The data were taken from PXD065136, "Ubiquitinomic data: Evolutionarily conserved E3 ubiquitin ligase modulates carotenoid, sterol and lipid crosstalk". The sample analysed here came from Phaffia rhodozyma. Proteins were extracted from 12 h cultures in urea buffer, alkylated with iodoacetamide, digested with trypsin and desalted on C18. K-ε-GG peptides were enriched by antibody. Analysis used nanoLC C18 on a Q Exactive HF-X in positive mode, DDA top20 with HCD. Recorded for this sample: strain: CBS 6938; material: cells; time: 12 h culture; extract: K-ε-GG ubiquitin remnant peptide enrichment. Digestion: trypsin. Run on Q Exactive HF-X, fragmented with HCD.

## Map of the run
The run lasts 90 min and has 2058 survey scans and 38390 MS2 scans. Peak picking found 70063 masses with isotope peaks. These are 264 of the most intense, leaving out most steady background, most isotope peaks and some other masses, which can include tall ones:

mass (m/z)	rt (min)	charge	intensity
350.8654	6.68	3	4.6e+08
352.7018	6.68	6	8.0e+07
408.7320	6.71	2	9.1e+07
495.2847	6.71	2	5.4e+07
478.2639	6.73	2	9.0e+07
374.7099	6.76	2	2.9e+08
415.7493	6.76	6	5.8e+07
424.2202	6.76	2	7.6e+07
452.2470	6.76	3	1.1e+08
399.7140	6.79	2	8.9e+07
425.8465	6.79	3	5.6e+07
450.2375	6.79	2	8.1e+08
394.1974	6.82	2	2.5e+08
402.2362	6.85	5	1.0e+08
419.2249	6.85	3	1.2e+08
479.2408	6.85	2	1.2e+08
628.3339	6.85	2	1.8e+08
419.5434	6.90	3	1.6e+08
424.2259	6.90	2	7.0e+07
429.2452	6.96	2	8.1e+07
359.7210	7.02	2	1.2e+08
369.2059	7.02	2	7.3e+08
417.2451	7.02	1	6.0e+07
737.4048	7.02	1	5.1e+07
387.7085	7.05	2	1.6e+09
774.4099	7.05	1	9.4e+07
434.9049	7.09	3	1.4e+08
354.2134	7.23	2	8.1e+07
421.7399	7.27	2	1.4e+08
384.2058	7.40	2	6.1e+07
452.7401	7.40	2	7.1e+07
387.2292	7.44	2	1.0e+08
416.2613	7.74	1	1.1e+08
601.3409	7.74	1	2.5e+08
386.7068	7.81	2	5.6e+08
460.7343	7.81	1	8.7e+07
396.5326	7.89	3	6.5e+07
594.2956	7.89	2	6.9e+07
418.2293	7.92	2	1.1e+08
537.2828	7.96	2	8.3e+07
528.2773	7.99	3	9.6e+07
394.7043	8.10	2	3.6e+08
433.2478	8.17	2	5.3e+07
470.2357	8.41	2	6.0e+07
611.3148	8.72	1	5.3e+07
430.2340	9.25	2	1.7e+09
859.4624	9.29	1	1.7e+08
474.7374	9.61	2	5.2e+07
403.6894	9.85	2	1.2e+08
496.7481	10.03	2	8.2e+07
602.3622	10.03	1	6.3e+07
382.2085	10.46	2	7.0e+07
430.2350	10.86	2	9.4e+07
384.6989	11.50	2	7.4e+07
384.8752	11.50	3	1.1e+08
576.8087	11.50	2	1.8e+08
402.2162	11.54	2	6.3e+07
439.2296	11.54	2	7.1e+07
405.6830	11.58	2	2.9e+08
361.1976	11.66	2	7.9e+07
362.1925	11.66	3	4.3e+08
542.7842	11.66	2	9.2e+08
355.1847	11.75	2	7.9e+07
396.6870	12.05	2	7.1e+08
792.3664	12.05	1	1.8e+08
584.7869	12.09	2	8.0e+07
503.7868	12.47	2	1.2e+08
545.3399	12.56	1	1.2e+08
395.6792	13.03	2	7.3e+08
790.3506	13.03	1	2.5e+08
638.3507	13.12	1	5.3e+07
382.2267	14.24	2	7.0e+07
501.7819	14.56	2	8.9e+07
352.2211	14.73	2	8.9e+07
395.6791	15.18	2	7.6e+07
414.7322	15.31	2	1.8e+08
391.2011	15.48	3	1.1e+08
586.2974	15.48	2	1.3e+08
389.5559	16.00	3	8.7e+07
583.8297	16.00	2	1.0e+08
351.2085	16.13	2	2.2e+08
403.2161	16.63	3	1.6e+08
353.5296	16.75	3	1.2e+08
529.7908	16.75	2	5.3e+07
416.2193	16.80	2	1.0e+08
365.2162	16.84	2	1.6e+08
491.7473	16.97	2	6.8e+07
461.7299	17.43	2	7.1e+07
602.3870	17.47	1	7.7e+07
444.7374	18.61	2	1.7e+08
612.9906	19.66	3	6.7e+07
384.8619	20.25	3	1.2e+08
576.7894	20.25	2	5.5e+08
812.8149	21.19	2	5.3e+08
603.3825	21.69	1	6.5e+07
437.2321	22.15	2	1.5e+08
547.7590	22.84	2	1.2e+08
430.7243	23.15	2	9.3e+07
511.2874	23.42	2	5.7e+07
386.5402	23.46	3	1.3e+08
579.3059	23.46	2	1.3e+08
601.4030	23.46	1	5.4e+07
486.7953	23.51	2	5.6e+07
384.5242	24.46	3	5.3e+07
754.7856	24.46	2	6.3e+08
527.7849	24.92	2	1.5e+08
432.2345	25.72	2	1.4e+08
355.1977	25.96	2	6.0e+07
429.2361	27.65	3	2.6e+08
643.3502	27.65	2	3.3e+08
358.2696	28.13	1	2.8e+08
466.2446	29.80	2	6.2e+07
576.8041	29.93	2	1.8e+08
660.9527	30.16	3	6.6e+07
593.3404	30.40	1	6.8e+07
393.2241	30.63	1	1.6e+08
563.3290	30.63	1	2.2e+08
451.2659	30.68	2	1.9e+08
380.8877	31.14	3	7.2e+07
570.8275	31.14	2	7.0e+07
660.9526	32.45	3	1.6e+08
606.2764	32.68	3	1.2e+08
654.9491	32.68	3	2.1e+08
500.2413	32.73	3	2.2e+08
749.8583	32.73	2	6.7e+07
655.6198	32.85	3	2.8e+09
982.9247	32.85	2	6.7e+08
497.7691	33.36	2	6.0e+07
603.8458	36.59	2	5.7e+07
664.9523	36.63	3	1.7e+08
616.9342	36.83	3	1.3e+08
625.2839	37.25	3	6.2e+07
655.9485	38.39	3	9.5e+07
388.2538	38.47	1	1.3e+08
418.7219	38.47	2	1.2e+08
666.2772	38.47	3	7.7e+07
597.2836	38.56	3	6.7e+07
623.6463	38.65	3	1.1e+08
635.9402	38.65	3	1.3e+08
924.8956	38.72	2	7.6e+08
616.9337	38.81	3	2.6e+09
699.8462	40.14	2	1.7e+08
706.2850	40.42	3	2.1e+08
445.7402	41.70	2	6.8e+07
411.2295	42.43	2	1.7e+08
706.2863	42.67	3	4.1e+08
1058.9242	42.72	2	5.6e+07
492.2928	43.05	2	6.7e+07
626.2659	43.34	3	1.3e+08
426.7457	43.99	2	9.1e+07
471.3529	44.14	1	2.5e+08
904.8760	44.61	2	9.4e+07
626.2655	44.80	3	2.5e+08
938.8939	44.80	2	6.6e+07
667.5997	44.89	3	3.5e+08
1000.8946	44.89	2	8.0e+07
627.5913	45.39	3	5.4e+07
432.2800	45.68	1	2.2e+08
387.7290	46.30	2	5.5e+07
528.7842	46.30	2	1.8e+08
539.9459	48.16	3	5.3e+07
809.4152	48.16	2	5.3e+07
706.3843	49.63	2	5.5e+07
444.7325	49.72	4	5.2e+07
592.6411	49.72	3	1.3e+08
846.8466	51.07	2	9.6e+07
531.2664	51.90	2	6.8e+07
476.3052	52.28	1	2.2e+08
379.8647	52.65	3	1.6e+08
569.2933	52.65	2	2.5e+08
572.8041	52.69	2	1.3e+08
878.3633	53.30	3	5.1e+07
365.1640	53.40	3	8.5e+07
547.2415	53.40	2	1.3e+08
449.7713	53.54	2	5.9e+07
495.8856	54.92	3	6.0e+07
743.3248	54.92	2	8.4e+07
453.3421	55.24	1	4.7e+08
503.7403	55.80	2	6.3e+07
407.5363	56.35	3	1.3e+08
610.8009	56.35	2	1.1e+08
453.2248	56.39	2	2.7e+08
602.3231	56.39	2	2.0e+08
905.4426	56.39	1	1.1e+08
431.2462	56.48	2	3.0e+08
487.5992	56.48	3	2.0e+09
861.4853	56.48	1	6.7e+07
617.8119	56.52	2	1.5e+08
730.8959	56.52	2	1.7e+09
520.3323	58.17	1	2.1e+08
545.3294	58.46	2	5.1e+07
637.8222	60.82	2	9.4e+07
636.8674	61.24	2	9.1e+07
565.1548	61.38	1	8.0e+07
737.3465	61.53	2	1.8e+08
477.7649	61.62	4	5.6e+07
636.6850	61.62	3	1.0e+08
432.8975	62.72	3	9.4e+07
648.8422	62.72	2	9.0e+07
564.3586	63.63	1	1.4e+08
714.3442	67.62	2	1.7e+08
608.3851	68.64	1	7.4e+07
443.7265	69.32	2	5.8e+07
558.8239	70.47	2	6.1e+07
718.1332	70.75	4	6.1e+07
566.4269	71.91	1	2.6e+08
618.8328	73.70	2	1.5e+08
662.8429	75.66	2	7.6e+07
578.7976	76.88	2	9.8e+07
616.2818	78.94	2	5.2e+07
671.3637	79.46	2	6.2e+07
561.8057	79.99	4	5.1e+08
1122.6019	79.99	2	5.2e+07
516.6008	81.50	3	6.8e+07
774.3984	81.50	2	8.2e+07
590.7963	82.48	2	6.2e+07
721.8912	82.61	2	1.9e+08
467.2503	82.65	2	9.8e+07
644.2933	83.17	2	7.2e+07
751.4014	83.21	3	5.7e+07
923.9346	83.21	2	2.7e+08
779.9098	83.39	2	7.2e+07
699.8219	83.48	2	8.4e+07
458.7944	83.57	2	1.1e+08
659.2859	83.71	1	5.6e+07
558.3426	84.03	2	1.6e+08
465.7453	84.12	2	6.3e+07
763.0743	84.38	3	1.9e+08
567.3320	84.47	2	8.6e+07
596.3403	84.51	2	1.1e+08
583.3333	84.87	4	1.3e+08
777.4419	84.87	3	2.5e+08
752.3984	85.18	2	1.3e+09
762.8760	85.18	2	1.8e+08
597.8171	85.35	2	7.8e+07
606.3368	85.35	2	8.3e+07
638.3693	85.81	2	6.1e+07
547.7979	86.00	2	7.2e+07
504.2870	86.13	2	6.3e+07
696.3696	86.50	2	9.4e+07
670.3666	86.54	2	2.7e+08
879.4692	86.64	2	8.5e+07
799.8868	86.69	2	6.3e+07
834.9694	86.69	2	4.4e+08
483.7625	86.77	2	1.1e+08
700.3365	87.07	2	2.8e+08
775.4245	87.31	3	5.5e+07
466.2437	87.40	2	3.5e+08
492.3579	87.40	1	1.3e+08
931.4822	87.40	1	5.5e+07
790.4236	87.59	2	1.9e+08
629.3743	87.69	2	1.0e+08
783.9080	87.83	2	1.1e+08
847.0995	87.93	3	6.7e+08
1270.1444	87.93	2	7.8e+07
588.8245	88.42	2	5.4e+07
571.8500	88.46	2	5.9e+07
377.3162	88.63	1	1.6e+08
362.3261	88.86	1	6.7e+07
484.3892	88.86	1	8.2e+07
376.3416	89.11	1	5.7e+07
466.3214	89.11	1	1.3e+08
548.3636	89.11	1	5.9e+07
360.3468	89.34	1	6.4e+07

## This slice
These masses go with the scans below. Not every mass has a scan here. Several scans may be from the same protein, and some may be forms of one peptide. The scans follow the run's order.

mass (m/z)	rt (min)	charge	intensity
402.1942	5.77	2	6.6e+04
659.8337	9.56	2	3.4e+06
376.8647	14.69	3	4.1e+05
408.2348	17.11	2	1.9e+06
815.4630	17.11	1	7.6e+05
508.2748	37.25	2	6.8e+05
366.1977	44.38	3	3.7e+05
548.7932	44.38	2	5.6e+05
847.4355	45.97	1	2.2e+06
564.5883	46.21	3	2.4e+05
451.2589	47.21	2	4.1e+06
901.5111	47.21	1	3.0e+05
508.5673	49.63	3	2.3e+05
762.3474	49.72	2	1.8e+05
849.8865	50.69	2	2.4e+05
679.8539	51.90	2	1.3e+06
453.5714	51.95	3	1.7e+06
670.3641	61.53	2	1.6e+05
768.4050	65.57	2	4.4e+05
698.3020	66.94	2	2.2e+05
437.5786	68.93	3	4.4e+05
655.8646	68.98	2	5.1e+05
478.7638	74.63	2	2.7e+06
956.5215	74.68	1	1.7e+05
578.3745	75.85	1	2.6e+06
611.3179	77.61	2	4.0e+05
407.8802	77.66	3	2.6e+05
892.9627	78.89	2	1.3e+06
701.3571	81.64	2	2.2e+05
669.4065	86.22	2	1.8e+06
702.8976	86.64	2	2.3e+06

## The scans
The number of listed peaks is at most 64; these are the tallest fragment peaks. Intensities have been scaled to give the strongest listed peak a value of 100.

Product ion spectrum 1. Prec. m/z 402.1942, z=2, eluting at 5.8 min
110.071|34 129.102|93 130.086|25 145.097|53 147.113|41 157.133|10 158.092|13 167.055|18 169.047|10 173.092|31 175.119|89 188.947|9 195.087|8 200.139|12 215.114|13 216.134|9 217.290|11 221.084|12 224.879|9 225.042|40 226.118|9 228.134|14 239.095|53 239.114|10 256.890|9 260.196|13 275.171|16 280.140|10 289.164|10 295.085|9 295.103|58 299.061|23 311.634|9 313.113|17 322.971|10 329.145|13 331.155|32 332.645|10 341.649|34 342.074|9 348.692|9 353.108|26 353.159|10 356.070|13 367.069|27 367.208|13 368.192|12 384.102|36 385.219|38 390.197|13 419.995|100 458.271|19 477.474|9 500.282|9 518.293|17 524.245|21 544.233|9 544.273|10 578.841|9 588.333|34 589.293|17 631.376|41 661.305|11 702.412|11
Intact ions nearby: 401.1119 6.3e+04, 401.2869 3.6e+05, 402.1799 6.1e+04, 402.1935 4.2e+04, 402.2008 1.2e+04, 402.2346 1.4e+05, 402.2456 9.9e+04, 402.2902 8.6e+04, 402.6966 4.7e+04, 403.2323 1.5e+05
Identified fragments: imm H = 110.071; y1-NH3 = 158.092; y1 = 175.119; y2-NH3 = 215.114; b3 = 280.140; y5++ = 331.155; y4 = 524.245; y5 = 661.305
Ranking:
* AAHYEGR	0.85
Source protein: CCT-beta (A0A0F7STE9, Phaffia rhodozyma)

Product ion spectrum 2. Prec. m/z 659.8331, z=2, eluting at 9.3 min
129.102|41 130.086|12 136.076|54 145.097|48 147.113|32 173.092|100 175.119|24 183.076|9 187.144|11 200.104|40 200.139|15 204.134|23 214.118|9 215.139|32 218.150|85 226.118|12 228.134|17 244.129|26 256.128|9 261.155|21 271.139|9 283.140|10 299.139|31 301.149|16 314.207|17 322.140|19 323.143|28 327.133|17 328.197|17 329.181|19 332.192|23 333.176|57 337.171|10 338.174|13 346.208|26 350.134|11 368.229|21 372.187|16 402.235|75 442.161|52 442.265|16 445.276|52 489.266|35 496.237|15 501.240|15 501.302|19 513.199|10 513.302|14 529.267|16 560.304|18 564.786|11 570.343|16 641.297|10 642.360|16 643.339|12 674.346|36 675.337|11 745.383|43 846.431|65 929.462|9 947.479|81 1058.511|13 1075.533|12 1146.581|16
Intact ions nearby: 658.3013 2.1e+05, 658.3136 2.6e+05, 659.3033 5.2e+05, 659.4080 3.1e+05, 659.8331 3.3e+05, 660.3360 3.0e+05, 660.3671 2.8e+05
Identified fragments: y1-H2O = 129.102; y1-NH3 = 130.086; a2 = 145.097; y1 = 147.113; b2 = 173.092; int. AQ = 200.104; y2-H2O = 200.139; y2 = 218.150; b3-H2O = 226.118; b3 = 244.129; int. ASP = 256.128; int. AAQ = 271.139; int. AQT-H2O = 283.140; int. AQT = 301.149; b4 = 372.187; y4 = 402.235; y5 = 489.266; y11-H2O++ = 529.267; y6 = 560.304; y12-H2O++ = 564.786; y7 = 674.346; y8 = 745.383; y9 = 846.431; y10-H2O = 929.462; y10 = 947.479; y11-NH3 = 1058.511; y11 = 1075.533; y12 = 1146.581
Ranking:
* TAAQTTANASPSAK	0.99
Source protein: Protein interacting with poly(A)-binding protein (A0A0F7SFX8, Phaffia rhodozyma)

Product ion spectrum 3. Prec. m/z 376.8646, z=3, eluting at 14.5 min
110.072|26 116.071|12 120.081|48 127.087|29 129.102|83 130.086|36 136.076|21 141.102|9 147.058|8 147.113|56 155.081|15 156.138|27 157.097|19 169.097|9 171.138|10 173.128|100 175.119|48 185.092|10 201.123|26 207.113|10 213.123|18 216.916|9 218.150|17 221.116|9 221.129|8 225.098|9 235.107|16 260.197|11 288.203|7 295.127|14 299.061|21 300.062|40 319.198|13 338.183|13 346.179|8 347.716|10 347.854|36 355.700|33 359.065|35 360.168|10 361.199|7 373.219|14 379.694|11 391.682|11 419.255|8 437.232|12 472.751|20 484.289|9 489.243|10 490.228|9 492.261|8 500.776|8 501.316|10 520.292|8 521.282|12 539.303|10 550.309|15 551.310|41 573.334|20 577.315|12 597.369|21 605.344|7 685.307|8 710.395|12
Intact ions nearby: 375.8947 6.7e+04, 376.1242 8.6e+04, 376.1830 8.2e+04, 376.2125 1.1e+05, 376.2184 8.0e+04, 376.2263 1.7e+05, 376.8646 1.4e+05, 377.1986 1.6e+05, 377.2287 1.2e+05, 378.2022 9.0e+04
Identified fragments: imm H = 110.072; y1-H2O = 129.102; y1-NH3 = 130.086; imm Y = 136.076; y1 = 147.113; a2 = 157.097; b2 = 185.092; y2 = 260.197; y9+++ = 347.854; y6++ = 355.700; y7++ = 437.232; y8++ = 472.751; y4-H2O = 484.289; y9++ = 521.282; y5 = 573.334; y6 = 710.395
Ranking:
* SPAYHAQNIK	0.99
Source protein: Dipeptidyl aminopeptidase (A0A0F7SLK7, Phaffia rhodozyma)

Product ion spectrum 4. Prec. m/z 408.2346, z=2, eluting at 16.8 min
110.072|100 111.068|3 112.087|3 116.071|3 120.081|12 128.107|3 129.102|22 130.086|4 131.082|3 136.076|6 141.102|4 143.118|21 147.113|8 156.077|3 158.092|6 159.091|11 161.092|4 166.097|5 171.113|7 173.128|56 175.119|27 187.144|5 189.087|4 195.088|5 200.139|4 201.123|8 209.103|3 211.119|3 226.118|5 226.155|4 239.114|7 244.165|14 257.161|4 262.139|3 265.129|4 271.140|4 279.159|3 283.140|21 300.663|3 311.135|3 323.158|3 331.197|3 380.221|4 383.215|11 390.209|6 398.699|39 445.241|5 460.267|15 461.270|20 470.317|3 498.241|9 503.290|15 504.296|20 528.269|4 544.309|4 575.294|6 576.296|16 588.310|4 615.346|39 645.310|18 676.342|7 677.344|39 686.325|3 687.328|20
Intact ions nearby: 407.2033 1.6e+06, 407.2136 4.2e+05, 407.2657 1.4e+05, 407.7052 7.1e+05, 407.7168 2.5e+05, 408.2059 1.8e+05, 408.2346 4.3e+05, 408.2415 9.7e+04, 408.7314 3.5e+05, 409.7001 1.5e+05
Identified fragments: y1-H2O = 129.102; y1-NH3 = 130.086; y1 = 147.113; a2 = 173.128; b2 = 201.123; y2-H2O = 226.155; y2 = 244.165; y3 = 331.197; y4 = 445.241; y5 = 544.309; y6 = 615.346
Ranking:
* SIAVNSPK	0.99
Source protein: CCT-beta (A0A0F7STE9, Phaffia rhodozyma)

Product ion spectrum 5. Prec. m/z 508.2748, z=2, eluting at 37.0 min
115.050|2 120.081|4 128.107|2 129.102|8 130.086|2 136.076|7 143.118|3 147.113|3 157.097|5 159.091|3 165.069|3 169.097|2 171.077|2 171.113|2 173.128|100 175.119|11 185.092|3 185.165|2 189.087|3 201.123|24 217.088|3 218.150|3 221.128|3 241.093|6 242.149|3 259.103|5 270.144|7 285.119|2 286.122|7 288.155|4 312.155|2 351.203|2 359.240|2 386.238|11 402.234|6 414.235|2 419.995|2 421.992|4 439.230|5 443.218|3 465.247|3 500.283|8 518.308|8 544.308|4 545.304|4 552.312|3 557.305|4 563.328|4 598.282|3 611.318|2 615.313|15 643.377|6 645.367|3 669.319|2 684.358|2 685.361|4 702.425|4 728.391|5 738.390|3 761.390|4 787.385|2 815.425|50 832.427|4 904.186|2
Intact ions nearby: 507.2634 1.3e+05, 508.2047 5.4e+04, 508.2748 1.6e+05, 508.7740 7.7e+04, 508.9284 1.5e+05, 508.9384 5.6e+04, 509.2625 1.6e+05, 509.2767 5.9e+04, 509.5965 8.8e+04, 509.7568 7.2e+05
Identified fragments: y1-H2O = 129.102; y1-NH3 = 130.086; y1 = 147.113; int. PA = 169.097; a2 = 173.128; b2 = 201.123; y2 = 218.150; b3-H2O = 270.144; b3 = 288.155; y4 = 386.238; y5 = 500.283; y6-NH3 = 598.282; y6 = 615.313; y7 = 728.391; y8 = 815.425
Ranking:
* SISLDNPAAK	0.99
Source protein: CCT-beta (A0A0F7STE9, Phaffia rhodozyma)

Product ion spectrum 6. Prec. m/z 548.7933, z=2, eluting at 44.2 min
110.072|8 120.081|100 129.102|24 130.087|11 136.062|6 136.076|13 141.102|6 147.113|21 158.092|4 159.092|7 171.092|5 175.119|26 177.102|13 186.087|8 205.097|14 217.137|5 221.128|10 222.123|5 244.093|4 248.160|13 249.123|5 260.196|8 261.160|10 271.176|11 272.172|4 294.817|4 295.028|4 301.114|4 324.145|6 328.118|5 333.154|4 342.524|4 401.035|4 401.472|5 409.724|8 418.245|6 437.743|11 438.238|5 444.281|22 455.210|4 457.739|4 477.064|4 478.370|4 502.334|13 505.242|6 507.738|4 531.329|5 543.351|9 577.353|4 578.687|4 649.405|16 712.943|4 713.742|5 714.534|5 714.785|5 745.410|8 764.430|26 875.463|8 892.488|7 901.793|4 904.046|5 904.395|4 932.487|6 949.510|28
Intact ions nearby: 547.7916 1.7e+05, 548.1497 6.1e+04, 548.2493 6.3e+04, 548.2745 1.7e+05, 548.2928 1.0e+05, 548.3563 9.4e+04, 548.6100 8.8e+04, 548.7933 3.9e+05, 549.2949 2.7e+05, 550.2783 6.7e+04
Identified fragments: imm F = 120.081; y1-H2O = 129.102; y1-NH3 = 130.087; y1 = 147.113; int. GQ-CO = 158.092; a2 = 177.102; int. GQ = 186.087; b2 = 205.097; int. QD = 244.093; y2 = 260.196; int. GQD = 301.114; b3 = 333.154; y6-H2O++ = 437.743; y6-NH3++ = 438.238; y3 = 502.334; int. DFK[+114.0429] = 505.242; y4 = 649.405; y5 = 764.430; y6-NH3 = 875.463; y6 = 892.488; y7-NH3 = 932.487; y7 = 949.510
Ranking:
* FGQDFK[+114.0429]LK	0.99
Source protein: Protein interacting with poly(A)-binding protein (A0A0F7SFX8, Phaffia rhodozyma)

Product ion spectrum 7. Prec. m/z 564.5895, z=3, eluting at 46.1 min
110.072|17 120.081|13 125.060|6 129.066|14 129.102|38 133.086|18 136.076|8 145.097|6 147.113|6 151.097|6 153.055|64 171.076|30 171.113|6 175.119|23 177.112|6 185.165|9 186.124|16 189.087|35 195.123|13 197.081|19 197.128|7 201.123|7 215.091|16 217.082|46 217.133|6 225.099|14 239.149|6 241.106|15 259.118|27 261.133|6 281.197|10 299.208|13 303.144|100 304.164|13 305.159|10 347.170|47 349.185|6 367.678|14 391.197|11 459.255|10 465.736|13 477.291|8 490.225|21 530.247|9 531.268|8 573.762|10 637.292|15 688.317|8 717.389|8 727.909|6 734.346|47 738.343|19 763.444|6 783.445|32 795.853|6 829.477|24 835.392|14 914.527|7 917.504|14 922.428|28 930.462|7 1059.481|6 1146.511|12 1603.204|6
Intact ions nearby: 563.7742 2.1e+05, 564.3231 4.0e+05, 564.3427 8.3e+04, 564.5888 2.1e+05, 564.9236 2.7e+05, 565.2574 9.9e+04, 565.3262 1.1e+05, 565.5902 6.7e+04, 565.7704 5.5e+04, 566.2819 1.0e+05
Identified fragments: imm H = 110.072; imm F = 120.081; y1 = 175.119; a2 = 189.087; b2 = 217.082; y2 = 304.164; y6++ = 367.678; y4 = 490.225; y9++ = 530.247; y10++ = 573.762; y5 = 637.292; y6 = 734.346; y13++ = 738.343; y14++ = 795.853; y7 = 835.392; y8 = 922.428; y9 = 1059.481; y10 = 1146.511
Ranking:
* TDTDISHSTPFGEER	0.99
Source protein: Protein interacting with poly(A)-binding protein (A0A0F7SFX8, Phaffia rhodozyma)

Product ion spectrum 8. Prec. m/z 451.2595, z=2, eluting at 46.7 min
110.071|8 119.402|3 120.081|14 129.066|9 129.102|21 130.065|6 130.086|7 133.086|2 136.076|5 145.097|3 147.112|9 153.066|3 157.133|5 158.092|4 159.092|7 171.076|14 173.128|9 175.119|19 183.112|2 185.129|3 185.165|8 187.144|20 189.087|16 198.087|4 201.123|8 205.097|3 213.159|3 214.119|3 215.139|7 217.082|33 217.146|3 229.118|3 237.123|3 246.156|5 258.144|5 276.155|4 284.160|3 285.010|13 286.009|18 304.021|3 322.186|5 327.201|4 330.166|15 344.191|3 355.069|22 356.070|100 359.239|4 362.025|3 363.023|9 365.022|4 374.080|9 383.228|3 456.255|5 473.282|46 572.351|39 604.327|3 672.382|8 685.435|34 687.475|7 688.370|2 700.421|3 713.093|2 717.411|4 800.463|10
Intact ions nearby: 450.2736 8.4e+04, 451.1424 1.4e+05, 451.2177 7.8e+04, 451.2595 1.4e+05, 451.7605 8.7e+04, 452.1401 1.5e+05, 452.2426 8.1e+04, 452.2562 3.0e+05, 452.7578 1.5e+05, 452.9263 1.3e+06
Identified fragments: y1-NH3 = 158.092; y1 = 175.119; a2 = 189.087; b2 = 217.082; y2 = 246.156; int. LVN = 327.201; b3 = 330.166; y3 = 359.239; y4-NH3 = 456.255; y4 = 473.282; y5 = 572.351; y6 = 685.435; y7 = 800.463
Ranking:
* TDLVNIAR	0.99
Source protein: CCT-beta (A0A0F7STE9, Phaffia rhodozyma)

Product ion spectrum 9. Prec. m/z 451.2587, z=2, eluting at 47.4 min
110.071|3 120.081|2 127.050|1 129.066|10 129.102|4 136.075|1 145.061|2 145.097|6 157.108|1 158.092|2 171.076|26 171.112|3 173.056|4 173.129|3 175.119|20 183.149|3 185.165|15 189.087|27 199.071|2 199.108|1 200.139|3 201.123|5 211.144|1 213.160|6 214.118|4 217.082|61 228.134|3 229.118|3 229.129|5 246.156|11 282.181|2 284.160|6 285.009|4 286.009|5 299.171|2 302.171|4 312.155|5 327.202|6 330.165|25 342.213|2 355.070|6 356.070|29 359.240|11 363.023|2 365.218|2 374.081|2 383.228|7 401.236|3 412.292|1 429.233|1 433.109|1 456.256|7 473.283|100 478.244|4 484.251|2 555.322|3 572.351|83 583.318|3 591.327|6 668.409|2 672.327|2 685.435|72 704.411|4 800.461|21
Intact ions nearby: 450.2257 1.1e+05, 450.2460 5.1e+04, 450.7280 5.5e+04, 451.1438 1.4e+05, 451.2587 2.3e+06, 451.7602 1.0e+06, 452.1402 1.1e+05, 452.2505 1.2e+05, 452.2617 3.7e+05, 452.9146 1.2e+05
The same precursor as scan 8. The peaks in common include that scan's b3, y1, y2, y3, y4, y5, y6 and y7.
Identified fragments: y1-H2O = 157.108; y1-NH3 = 158.092; y1 = 175.119; int. LV-CO = 185.165; a2 = 189.087; b2-H2O = 199.071; int. NI-CO = 200.139; int. DL-CO = 201.123; int. LV = 213.160; int. VN = 214.118; b2 = 217.082; int. NI = 228.134; int. DL = 229.118; y2-NH3 = 229.129; y2 = 246.156; int. NIA = 299.171; a3 = 302.171; b3-H2O = 312.155; int. LVN = 327.202; b3 = 330.165; y3-NH3 = 342.213; y3 = 359.240; a4 = 401.236; b4 = 429.233; y4-NH3 = 456.256; y4 = 473.283; y5-NH3 = 555.322; y5 = 572.351; y6-NH3 = 668.409; y6 = 685.435; y7 = 800.461
Ranking:
* TDLVNIAR	0.99
Source protein: CCT-beta (A0A0F7STE9, Phaffia rhodozyma)

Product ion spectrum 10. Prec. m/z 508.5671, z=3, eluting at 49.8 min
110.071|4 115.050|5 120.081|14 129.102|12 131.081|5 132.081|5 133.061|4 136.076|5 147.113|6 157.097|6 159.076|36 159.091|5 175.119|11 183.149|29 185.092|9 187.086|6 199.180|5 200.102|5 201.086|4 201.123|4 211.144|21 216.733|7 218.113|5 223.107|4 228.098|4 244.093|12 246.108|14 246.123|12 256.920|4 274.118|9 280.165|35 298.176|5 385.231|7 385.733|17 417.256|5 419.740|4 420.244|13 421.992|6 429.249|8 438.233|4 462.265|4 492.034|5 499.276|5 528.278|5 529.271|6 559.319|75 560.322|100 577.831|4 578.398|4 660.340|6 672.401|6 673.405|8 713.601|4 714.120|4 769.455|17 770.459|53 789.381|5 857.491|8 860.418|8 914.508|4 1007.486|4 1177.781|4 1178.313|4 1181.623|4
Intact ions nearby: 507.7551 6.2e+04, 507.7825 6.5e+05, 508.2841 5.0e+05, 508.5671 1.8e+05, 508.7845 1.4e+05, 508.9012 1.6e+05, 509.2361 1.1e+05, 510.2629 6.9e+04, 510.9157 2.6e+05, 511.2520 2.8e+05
Identified fragments: imm F = 120.081; imm W = 159.091; y1 = 175.119; a2 = 246.123; b2 = 274.118; y2 = 417.256; y3-NH3 = 529.271; y4 = 660.340; y5 = 789.381; y6 = 860.418; y7 = 1007.486
Ranking:
* SWDQFAENEK[+114.0429]R	0.90
Source protein: Protein interacting with poly(A)-binding protein (A0A0F7SFX8, Phaffia rhodozyma)
Further peaks fit a co-eluting peptide: TGSPLPSLSR [z=2] - b2 = 159.076; b3 = 246.108; y4 = 462.265; y5 = 559.319; y6 = 672.401; y7 = 769.455

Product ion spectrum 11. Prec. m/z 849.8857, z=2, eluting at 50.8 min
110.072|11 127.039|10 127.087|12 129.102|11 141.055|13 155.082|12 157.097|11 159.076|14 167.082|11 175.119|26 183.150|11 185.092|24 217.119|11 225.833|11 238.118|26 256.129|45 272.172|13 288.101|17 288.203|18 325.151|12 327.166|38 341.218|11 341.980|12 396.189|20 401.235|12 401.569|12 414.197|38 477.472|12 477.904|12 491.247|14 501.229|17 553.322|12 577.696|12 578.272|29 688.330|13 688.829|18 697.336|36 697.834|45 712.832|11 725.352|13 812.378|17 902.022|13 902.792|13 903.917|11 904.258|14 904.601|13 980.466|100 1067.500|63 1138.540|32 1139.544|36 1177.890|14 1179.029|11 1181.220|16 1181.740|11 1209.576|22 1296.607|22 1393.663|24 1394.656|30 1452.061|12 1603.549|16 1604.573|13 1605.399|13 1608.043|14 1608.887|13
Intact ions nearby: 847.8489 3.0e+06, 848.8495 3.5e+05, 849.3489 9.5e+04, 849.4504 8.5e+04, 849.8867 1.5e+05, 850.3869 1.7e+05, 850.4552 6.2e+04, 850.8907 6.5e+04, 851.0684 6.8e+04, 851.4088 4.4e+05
Identified fragments: y1-H2O = 129.102; int. PSA-H2O = 238.118; int. PSA = 256.129; b3-H2O = 288.101; int. PSAA = 327.166; int. PSAAS = 414.197; y4 = 491.247; y5 = 578.272; y14-H2O++ = 688.330; y14-NH3++ = 688.829; y14++ = 697.336; y14++ iso1 = 697.834; y6 = 725.352; y7 = 812.378; y9 = 980.466; y10 = 1067.500; y11 = 1138.540; y11 iso1 = 1139.544; y12 = 1209.576; y13 = 1296.607; y14 = 1393.663; y14 iso1 = 1394.656
Ranking:
* SSMPSAASPASFSTNEK	0.99
Source protein: Protein interacting with poly(A)-binding protein (A0A0F7SFX8, Phaffia rhodozyma)

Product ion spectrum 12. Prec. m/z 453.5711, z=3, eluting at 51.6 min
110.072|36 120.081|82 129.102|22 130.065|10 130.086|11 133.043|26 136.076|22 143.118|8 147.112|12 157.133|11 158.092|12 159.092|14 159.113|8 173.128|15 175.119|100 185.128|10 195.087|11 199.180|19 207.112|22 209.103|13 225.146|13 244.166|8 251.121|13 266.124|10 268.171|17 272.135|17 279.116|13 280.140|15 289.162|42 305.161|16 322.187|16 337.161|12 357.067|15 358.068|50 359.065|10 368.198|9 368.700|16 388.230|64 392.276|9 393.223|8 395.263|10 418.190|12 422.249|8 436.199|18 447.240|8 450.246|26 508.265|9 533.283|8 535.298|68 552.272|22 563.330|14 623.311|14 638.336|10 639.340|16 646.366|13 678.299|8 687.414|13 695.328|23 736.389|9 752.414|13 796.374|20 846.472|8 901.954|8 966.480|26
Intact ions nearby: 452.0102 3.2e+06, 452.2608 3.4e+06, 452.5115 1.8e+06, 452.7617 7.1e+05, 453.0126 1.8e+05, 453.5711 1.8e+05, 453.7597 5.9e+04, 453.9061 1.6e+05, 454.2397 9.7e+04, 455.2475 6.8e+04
Identified fragments: imm H = 110.072; imm F = 120.081; imm C(cam) = 133.043; a2 = 157.133; y1-NH3 = 158.092; y1 = 175.119; b2 = 185.128; int. HG = 195.087; int. AH = 209.103; int. AHG = 266.124; y2-NH3 = 272.135; int. AAH = 280.140; y2 = 289.162; int. AAHG = 337.161; y3 = 388.230; b4 = 393.223; a5 = 422.249; b5 = 450.246; y4 = 535.298; y9++ = 552.272; b6 = 563.330; y11++ = 623.311; b7-H2O = 646.366; y5-NH3 = 678.299; y5 = 695.328; y6 = 796.374; y8 = 966.480
Ranking:
* IAAHGITC[+57.0215]FVNR	0.99
Source protein: CCT-beta (A0A0F7STE9, Phaffia rhodozyma)

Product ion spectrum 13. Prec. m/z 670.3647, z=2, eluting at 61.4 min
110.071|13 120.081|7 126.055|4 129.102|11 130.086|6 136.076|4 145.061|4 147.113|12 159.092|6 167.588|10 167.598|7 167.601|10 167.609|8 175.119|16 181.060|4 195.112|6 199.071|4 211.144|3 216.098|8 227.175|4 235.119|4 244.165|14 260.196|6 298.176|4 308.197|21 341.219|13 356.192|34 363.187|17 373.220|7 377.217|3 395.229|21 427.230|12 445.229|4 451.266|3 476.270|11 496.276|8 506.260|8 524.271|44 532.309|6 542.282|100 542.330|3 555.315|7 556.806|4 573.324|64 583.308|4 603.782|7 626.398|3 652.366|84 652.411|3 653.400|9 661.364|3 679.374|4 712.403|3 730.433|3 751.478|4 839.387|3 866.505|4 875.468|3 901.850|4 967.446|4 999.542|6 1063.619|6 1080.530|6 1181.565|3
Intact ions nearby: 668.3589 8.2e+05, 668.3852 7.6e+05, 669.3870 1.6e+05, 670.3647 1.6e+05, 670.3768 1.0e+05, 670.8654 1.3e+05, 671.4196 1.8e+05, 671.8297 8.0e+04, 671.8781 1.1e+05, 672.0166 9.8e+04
Identified fragments: imm H = 110.071; y1-H2O = 129.102; y1-NH3 = 130.086; b2 = 145.061; y1 = 147.113; y2 = 260.196; precursor-H2O++ = 661.364; y6 = 751.478; b8 = 839.387; y7 = 866.505; b9 = 967.446; b10 = 1080.530
Ranking:
* GSTDLDHIQIIK	0.90
Source protein: CCT-beta (A0A0F7STE9, Phaffia rhodozyma)

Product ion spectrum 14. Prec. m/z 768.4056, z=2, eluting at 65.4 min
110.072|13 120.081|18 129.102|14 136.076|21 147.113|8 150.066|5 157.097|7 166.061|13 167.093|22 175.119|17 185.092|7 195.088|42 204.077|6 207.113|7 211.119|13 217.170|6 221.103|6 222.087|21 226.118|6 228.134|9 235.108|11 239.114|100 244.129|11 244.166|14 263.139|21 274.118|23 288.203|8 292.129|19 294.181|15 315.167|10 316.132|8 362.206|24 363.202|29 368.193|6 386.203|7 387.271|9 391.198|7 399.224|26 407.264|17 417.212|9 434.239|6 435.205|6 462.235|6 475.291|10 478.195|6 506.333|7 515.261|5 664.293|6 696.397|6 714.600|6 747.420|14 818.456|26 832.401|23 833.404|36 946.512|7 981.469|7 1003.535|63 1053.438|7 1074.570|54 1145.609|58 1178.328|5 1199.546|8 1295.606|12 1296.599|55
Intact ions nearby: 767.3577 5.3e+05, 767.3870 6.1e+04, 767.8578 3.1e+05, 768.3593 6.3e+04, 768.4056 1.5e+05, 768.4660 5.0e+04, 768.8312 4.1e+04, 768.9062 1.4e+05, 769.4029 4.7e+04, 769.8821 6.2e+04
Identified fragments: imm F = 120.081; y1 = 175.119; a2 = 207.113; int. SGV-H2O = 226.118; int. GVA = 228.134; b2 = 235.108; int. SGV = 244.129; b3-H2O = 274.118; y2 = 288.203; b3 = 292.129; int. SGVA = 315.167; a4 = 363.202; y3 = 387.271; b4 = 391.198; a5 = 434.239; b5 = 462.235; b6-H2O = 515.261; y6 = 747.420; y7 = 818.456; y8 = 946.512; y9 = 1003.535; y10 = 1074.570; y11 = 1145.609
Ranking:
* FSGVAAGQAC[+57.0215]TVVLR	0.99
Source protein: CCT-beta (A0A0F7STE9, Phaffia rhodozyma)

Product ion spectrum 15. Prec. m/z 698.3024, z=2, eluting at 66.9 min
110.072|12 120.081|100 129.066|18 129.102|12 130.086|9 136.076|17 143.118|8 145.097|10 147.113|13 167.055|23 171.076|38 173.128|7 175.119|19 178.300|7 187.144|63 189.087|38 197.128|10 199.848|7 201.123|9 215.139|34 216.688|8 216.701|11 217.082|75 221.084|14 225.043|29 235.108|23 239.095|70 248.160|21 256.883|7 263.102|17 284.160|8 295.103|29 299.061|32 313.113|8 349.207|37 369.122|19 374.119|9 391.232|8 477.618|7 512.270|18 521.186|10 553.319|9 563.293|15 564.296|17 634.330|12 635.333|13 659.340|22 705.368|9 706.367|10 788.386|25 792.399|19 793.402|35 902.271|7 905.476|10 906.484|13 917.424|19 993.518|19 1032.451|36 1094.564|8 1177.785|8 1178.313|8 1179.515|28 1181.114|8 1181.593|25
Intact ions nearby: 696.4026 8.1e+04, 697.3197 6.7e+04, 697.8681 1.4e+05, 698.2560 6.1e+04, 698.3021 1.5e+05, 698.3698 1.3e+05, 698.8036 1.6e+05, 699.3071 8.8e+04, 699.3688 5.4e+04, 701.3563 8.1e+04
Identified fragments: imm F = 120.081; y1-H2O = 129.102; y1-NH3 = 130.086; imm Y = 136.076; y1 = 147.113; a2 = 189.087; b2 = 217.082; y2 = 248.160; y3 = 349.207; int. DEE = 374.119; y4 = 512.270; int. FDEE = 521.186; y5 = 659.340; y6 = 788.386; y7 = 917.424; y8 = 1032.451; y9 = 1179.515
Ranking:
* TDFDEEFYTTK	0.99
Source protein: Protein interacting with poly(A)-binding protein (A0A0F7SFX8, Phaffia rhodozyma)
Further peaks fit a co-eluting peptide: TLSTSLSAAGPSFR [z=2] - y1 = 175.119; b2 = 215.139; y5 = 563.293; y6 = 634.330; y7 = 705.368; y8 = 792.399

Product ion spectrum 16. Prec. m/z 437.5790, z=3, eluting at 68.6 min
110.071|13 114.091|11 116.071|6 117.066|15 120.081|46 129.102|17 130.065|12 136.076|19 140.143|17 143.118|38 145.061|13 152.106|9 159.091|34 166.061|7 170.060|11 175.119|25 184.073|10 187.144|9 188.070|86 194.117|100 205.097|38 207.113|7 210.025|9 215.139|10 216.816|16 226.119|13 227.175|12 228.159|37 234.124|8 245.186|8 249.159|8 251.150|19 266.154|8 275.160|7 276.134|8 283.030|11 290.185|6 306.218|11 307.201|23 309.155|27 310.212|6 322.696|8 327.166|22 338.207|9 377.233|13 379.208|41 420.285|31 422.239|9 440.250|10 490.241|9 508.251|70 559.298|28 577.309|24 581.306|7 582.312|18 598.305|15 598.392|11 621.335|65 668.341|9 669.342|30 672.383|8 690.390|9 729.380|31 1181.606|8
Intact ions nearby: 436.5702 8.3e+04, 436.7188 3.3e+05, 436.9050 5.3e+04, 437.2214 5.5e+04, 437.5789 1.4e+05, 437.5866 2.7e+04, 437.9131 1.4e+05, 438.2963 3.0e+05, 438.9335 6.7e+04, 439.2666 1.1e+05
Identified fragments: imm H = 110.071; imm F = 120.081; y1 = 175.119; b2 = 251.150; int. PQT-H2O = 309.155; int. PQT = 327.166; y3 = 379.208; int. PQTI = 440.250; y4-H2O = 490.241; y4 = 508.251; b5-H2O = 559.298; b5 = 577.309; y5 = 621.335; b6-H2O = 672.383; b6 = 690.390
Ranking:
* IHPQTIIEGFR	0.99
Source protein: CCT-beta (A0A0F7STE9, Phaffia rhodozyma)

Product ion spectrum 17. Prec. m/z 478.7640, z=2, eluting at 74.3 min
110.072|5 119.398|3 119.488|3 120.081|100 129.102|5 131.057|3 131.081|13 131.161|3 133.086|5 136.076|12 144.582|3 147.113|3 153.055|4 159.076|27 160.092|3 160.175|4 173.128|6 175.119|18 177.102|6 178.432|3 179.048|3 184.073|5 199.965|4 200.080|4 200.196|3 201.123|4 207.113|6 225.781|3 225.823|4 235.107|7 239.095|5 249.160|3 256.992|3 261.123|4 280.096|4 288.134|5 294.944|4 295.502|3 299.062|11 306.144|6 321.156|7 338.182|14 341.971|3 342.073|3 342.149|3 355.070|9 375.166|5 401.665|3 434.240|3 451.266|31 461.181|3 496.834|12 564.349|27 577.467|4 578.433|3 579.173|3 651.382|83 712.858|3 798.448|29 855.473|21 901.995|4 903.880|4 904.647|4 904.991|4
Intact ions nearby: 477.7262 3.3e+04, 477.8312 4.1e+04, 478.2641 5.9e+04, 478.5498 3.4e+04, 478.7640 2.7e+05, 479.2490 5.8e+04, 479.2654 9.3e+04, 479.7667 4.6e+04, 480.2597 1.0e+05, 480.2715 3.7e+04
Identified fragments: imm F = 120.081; a2 = 131.081; imm Y = 136.076; b2 = 159.076; int. SI-CO = 173.128; y1 = 175.119; int. SI = 201.123; int. FS-CO = 207.113; int. FS = 235.107; b3-H2O = 288.134; b3 = 306.144; y2-NH3 = 321.156; y2 = 338.182; b4-H2O = 375.166; y3-NH3 = 434.240; y3 = 451.266; y4 = 564.349; y5 = 651.382; y6 = 798.448; y7 = 855.473
Ranking:
* TGFSILYR	0.99
Source protein: Dipeptidyl aminopeptidase (A0A0F7SLK7, Phaffia rhodozyma)

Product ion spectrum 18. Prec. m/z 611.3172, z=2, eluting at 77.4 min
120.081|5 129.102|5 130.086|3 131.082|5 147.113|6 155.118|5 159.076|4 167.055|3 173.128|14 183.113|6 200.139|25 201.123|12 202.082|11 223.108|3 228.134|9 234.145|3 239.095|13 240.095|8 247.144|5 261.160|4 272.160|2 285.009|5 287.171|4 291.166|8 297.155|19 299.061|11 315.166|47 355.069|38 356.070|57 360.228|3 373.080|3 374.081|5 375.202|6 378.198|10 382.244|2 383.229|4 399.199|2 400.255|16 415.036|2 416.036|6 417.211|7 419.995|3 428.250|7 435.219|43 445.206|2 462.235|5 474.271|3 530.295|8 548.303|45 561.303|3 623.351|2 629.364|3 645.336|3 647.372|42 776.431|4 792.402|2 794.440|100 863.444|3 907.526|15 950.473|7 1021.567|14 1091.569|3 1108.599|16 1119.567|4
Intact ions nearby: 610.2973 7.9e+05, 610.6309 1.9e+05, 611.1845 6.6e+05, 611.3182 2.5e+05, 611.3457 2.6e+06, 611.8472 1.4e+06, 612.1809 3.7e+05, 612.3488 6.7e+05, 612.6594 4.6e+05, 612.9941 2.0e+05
Identified fragments: imm F = 120.081; y1-H2O = 129.102; y1-NH3 = 130.086; a2 = 131.082; y1 = 147.113; b2 = 159.076; b3 = 272.160; y5 = 645.336; y6 = 792.402; y7 = 863.444; y8 = 950.473
Ranking:
* SALSAFHDFVK	0.90
Source protein: Protein interacting with poly(A)-binding protein (A0A0F7SFX8, Phaffia rhodozyma)

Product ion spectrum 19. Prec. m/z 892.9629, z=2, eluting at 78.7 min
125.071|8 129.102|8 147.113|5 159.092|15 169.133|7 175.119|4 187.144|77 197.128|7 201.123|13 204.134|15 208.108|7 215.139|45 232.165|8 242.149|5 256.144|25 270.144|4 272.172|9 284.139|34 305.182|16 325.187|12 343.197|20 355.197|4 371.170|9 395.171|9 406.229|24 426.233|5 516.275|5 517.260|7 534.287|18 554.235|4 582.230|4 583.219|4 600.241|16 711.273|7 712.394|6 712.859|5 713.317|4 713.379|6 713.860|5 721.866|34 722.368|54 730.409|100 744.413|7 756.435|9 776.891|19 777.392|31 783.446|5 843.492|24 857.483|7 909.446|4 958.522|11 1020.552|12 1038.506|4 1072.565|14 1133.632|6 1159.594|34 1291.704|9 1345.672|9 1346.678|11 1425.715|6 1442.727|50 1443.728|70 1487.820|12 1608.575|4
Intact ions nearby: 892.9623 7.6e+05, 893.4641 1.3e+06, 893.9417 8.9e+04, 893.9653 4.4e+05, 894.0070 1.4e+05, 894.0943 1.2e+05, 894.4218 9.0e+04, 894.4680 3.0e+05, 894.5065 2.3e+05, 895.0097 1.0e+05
Identified fragments: y1-H2O = 129.102; y1 = 147.113; imm W = 159.092; a2 = 187.144; b2-H2O = 197.128; y2 = 204.134; b2 = 215.139; int. LQ = 242.149; int. PW-CO = 256.144; int. PW = 284.139; y3 = 305.182; b3-H2O = 325.187; b3 = 343.197; int. PWS = 371.170; y4 = 406.229; int. PVQT = 426.233; y5-H2O = 516.275; y5-NH3 = 517.260; y5 = 534.287; int. PWSND = 600.241; y7-H2O = 712.394; y13-H2O++ = 712.859; y7-NH3 = 713.379; y13++ = 721.866; y13++ iso1 = 722.368; y7 = 730.409; y14-H2O++ = 776.891; y14-H2O++ iso1 = 777.392; y8 = 843.492; y9 = 958.522; y10 = 1072.565; y11 = 1159.594; y12 = 1345.672; y12 iso1 = 1346.678; y13 = 1442.727; y13 iso1 = 1443.728
Ranking:
* TLQPWSNDLPVQTTGK	0.99
Source protein: Protein interacting with poly(A)-binding protein (A0A0F7SFX8, Phaffia rhodozyma)

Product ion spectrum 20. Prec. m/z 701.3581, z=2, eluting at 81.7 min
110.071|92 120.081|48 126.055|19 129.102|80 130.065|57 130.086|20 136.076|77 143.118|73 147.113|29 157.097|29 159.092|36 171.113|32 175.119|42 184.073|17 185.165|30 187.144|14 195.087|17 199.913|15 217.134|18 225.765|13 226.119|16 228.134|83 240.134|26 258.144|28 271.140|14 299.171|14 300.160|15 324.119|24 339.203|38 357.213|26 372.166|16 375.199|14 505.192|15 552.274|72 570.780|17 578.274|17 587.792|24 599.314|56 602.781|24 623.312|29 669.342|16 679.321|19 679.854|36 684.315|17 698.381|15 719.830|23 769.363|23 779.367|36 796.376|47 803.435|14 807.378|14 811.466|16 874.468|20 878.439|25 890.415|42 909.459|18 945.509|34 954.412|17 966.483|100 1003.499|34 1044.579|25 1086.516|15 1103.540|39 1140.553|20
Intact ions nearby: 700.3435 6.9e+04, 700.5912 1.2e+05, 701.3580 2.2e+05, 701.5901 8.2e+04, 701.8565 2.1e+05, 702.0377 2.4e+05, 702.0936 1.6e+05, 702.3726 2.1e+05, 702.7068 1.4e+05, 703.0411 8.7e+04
Compared with scan 12, the neutral mass is about 43.01 Da heavier. Recurring here: that scan's y1, y6, y8, y9++ and y11++. Shifted by that mass: scan 12's b2 to 228.134.
Identified fragments: imm H = 110.071; imm F = 120.081; a1 = 129.102; b1 = 157.097; y1 = 175.119; b2 = 228.134; b3 = 299.171; y9++ = 552.274; y10++ = 587.792; y11++ = 623.312; y6 = 796.376; y7 = 909.459; y8 = 966.483; y9-NH3 = 1086.516; y9 = 1103.540
Ranking:
* [+43.0058]-IAAHGITC[+57.0215]FVNR	0.85
Source protein: CCT-beta (A0A0F7STE9, Phaffia rhodozyma)

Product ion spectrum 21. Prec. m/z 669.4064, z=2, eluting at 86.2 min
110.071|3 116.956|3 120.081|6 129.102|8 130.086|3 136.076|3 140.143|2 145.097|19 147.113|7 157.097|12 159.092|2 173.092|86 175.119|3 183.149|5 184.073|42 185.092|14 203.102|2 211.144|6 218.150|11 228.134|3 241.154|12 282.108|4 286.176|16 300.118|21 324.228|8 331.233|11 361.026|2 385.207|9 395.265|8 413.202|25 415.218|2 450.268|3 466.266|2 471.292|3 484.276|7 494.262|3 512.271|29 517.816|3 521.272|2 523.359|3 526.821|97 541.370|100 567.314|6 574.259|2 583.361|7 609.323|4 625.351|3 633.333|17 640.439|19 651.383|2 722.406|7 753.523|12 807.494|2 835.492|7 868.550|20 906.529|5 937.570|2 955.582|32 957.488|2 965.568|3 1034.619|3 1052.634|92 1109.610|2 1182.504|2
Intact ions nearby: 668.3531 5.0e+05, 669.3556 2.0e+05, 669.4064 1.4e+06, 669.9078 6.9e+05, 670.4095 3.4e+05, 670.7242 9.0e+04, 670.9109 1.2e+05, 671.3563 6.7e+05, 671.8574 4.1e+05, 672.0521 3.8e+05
Identified fragments: y1-H2O = 129.102; y1-NH3 = 130.086; a2 = 145.097; y1 = 147.113; int. PS-CO = 157.097; b2 = 173.092; int. IP-CO = 183.149; int. PS = 185.092; int. IP = 211.144; y2 = 218.150; int. PSD-H2O = 282.108; b3 = 286.176; int. PSD = 300.118; int. PIL = 324.228; y3 = 331.233; int. PILA = 395.265; int. IPSD = 413.202; int. SDLV = 415.218; int. PSDLV = 512.271; y10-H2O++ = 517.816; y10++ = 526.821; y5 = 541.370; y11++ = 583.361; int. PSDLVP = 609.323; y6 = 640.439; y7 = 753.523; y8 = 868.550; y9-H2O = 937.570; y9 = 955.582; y10-H2O = 1034.619; y10 = 1052.634
Ranking:
* TAIPSDLVPILAK	0.99
Source protein: Protein interacting with poly(A)-binding protein (A0A0F7SFX8, Phaffia rhodozyma)

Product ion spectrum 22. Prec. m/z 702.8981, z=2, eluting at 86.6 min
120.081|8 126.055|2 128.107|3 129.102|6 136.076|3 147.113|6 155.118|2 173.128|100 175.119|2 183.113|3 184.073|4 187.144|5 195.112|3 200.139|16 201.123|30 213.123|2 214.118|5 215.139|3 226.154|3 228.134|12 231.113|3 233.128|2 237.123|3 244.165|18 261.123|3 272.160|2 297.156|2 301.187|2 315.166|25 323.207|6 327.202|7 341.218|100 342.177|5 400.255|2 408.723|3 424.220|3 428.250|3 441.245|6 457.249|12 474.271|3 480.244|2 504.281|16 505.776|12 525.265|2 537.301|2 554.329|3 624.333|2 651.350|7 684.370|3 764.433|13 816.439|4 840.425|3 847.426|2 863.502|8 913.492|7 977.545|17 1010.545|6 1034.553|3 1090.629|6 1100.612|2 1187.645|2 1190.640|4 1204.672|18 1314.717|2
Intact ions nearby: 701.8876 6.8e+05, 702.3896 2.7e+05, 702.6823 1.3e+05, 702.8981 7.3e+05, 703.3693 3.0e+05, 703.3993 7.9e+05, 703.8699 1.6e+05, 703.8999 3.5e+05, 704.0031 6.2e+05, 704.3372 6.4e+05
Identified fragments: imm F = 120.081; y1-H2O = 129.102; imm Y = 136.076; y1 = 147.113; a2 = 173.128; b2-H2O = 183.113; int. PP = 195.112; int. NL-CO = 200.139; b2 = 201.123; int. VN = 214.118; y2-H2O = 226.154; int. NL = 228.134; int. YP-CO = 233.128; y2 = 244.165; int. YP = 261.123; b3-H2O = 297.156; b3 = 315.166; y3-H2O = 323.207; int. VNL = 327.202; y3 = 341.218; int. NLN = 342.177; a4 = 400.255; int. LFY = 424.220; b4 = 428.250; int. VNLN = 441.245; int. NVLF = 474.271; y4 = 504.281; b5-NH3 = 525.265; y9-NH3++ = 537.301; b6-NH3 = 624.333; y5 = 651.350; y6 = 764.433; y7 = 863.502; y8 = 977.545; y9 = 1090.629; y10-NH3 = 1187.645; y10 = 1204.672
Ranking:
* TVNLNVLFYPPK	0.99
Source protein: Dipeptidyl aminopeptidase (A0A0F7SLK7, Phaffia rhodozyma)

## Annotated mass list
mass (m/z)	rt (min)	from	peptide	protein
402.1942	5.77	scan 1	AAHYEGR	CCT-beta (A0A0F7STE9)
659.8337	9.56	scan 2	TAAQTTANASPSAK	Protein interacting with poly(A)-binding protein (A0A0F7SFX8)
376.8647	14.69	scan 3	SPAYHAQNIK	Dipeptidyl aminopeptidase (A0A0F7SLK7)
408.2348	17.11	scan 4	SIAVNSPK	CCT-beta (A0A0F7STE9)
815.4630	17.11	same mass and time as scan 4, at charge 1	SIAVNSPK	CCT-beta (A0A0F7STE9)
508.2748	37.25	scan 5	SISLDNPAAK	CCT-beta (A0A0F7STE9)
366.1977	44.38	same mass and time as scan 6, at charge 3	FGQDFK[+114.0429]LK	Protein interacting with poly(A)-binding protein (A0A0F7SFX8)
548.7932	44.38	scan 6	FGQDFK[+114.0429]LK	Protein interacting with poly(A)-binding protein (A0A0F7SFX8)
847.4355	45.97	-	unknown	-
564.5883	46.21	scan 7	TDTDISHSTPFGEER	Protein interacting with poly(A)-binding protein (A0A0F7SFX8)
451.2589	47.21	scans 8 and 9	TDLVNIAR	CCT-beta (A0A0F7STE9)
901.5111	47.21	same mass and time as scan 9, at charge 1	TDLVNIAR	CCT-beta (A0A0F7STE9)
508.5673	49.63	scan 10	SWDQFAENEK[+114.0429]R	Protein interacting with poly(A)-binding protein (A0A0F7SFX8)
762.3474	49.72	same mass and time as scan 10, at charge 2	SWDQFAENEK[+114.0429]R	Protein interacting with poly(A)-binding protein (A0A0F7SFX8)
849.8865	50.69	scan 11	SSMPSAASPASFSTNEK	Protein interacting with poly(A)-binding protein (A0A0F7SFX8)
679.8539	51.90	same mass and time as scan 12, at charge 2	IAAHGITC[+57.0215]FVNR	CCT-beta (A0A0F7STE9)
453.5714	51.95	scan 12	IAAHGITC[+57.0215]FVNR	CCT-beta (A0A0F7STE9)
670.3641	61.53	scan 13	GSTDLDHIQIIK	CCT-beta (A0A0F7STE9)
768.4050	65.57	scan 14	FSGVAAGQAC[+57.0215]TVVLR	CCT-beta (A0A0F7STE9)
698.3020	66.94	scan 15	TDFDEEFYTTK	Protein interacting with poly(A)-binding protein (A0A0F7SFX8)
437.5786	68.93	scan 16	IHPQTIIEGFR	CCT-beta (A0A0F7STE9)
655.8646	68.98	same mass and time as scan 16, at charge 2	IHPQTIIEGFR	CCT-beta (A0A0F7STE9)
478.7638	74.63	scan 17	TGFSILYR	Dipeptidyl aminopeptidase (A0A0F7SLK7)
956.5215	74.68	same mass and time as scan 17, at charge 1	TGFSILYR	Dipeptidyl aminopeptidase (A0A0F7SLK7)
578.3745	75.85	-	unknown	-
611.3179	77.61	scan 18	SALSAFHDFVK	Protein interacting with poly(A)-binding protein (A0A0F7SFX8)
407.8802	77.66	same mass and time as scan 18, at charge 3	SALSAFHDFVK	Protein interacting with poly(A)-binding protein (A0A0F7SFX8)
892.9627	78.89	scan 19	TLQPWSNDLPVQTTGK	Protein interacting with poly(A)-binding protein (A0A0F7SFX8)
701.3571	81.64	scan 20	[+43.0058]-IAAHGITC[+57.0215]FVNR	CCT-beta (A0A0F7STE9)
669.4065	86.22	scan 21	TAIPSDLVPILAK	Protein interacting with poly(A)-binding protein (A0A0F7SFX8)
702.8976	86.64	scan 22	TVNLNVLFYPPK	Dipeptidyl aminopeptidase (A0A0F7SLK7)

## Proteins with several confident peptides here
- Scans 1, 4, 5, 8, 9, 12, 13, 14, 16 and 20: 8 peptides of CCT-beta (A0A0F7STE9, Phaffia rhodozyma). These scans cover residues 64-73, 112-122, 148-155, 183-194, 214-221, 273-284, 353-367 and 458-464 of its 521 residues.
- Scans 2, 6, 7, 10, 11, 15, 18, 19 and 21: 9 peptides of Protein interacting with poly(A)-binding protein (A0A0F7SFX8, Phaffia rhodozyma). These scans cover residues 123-139, 290-320, 338-348, 353-363, 510-520, 551-571 and 592-605 of its 1051 residues.
- Scans 3, 17 and 22: 3 peptides of Dipeptidyl aminopeptidase (A0A0F7SLK7, Phaffia rhodozyma). These scans cover residues 259-266, 417-428 and 590-599 of its 666 residues.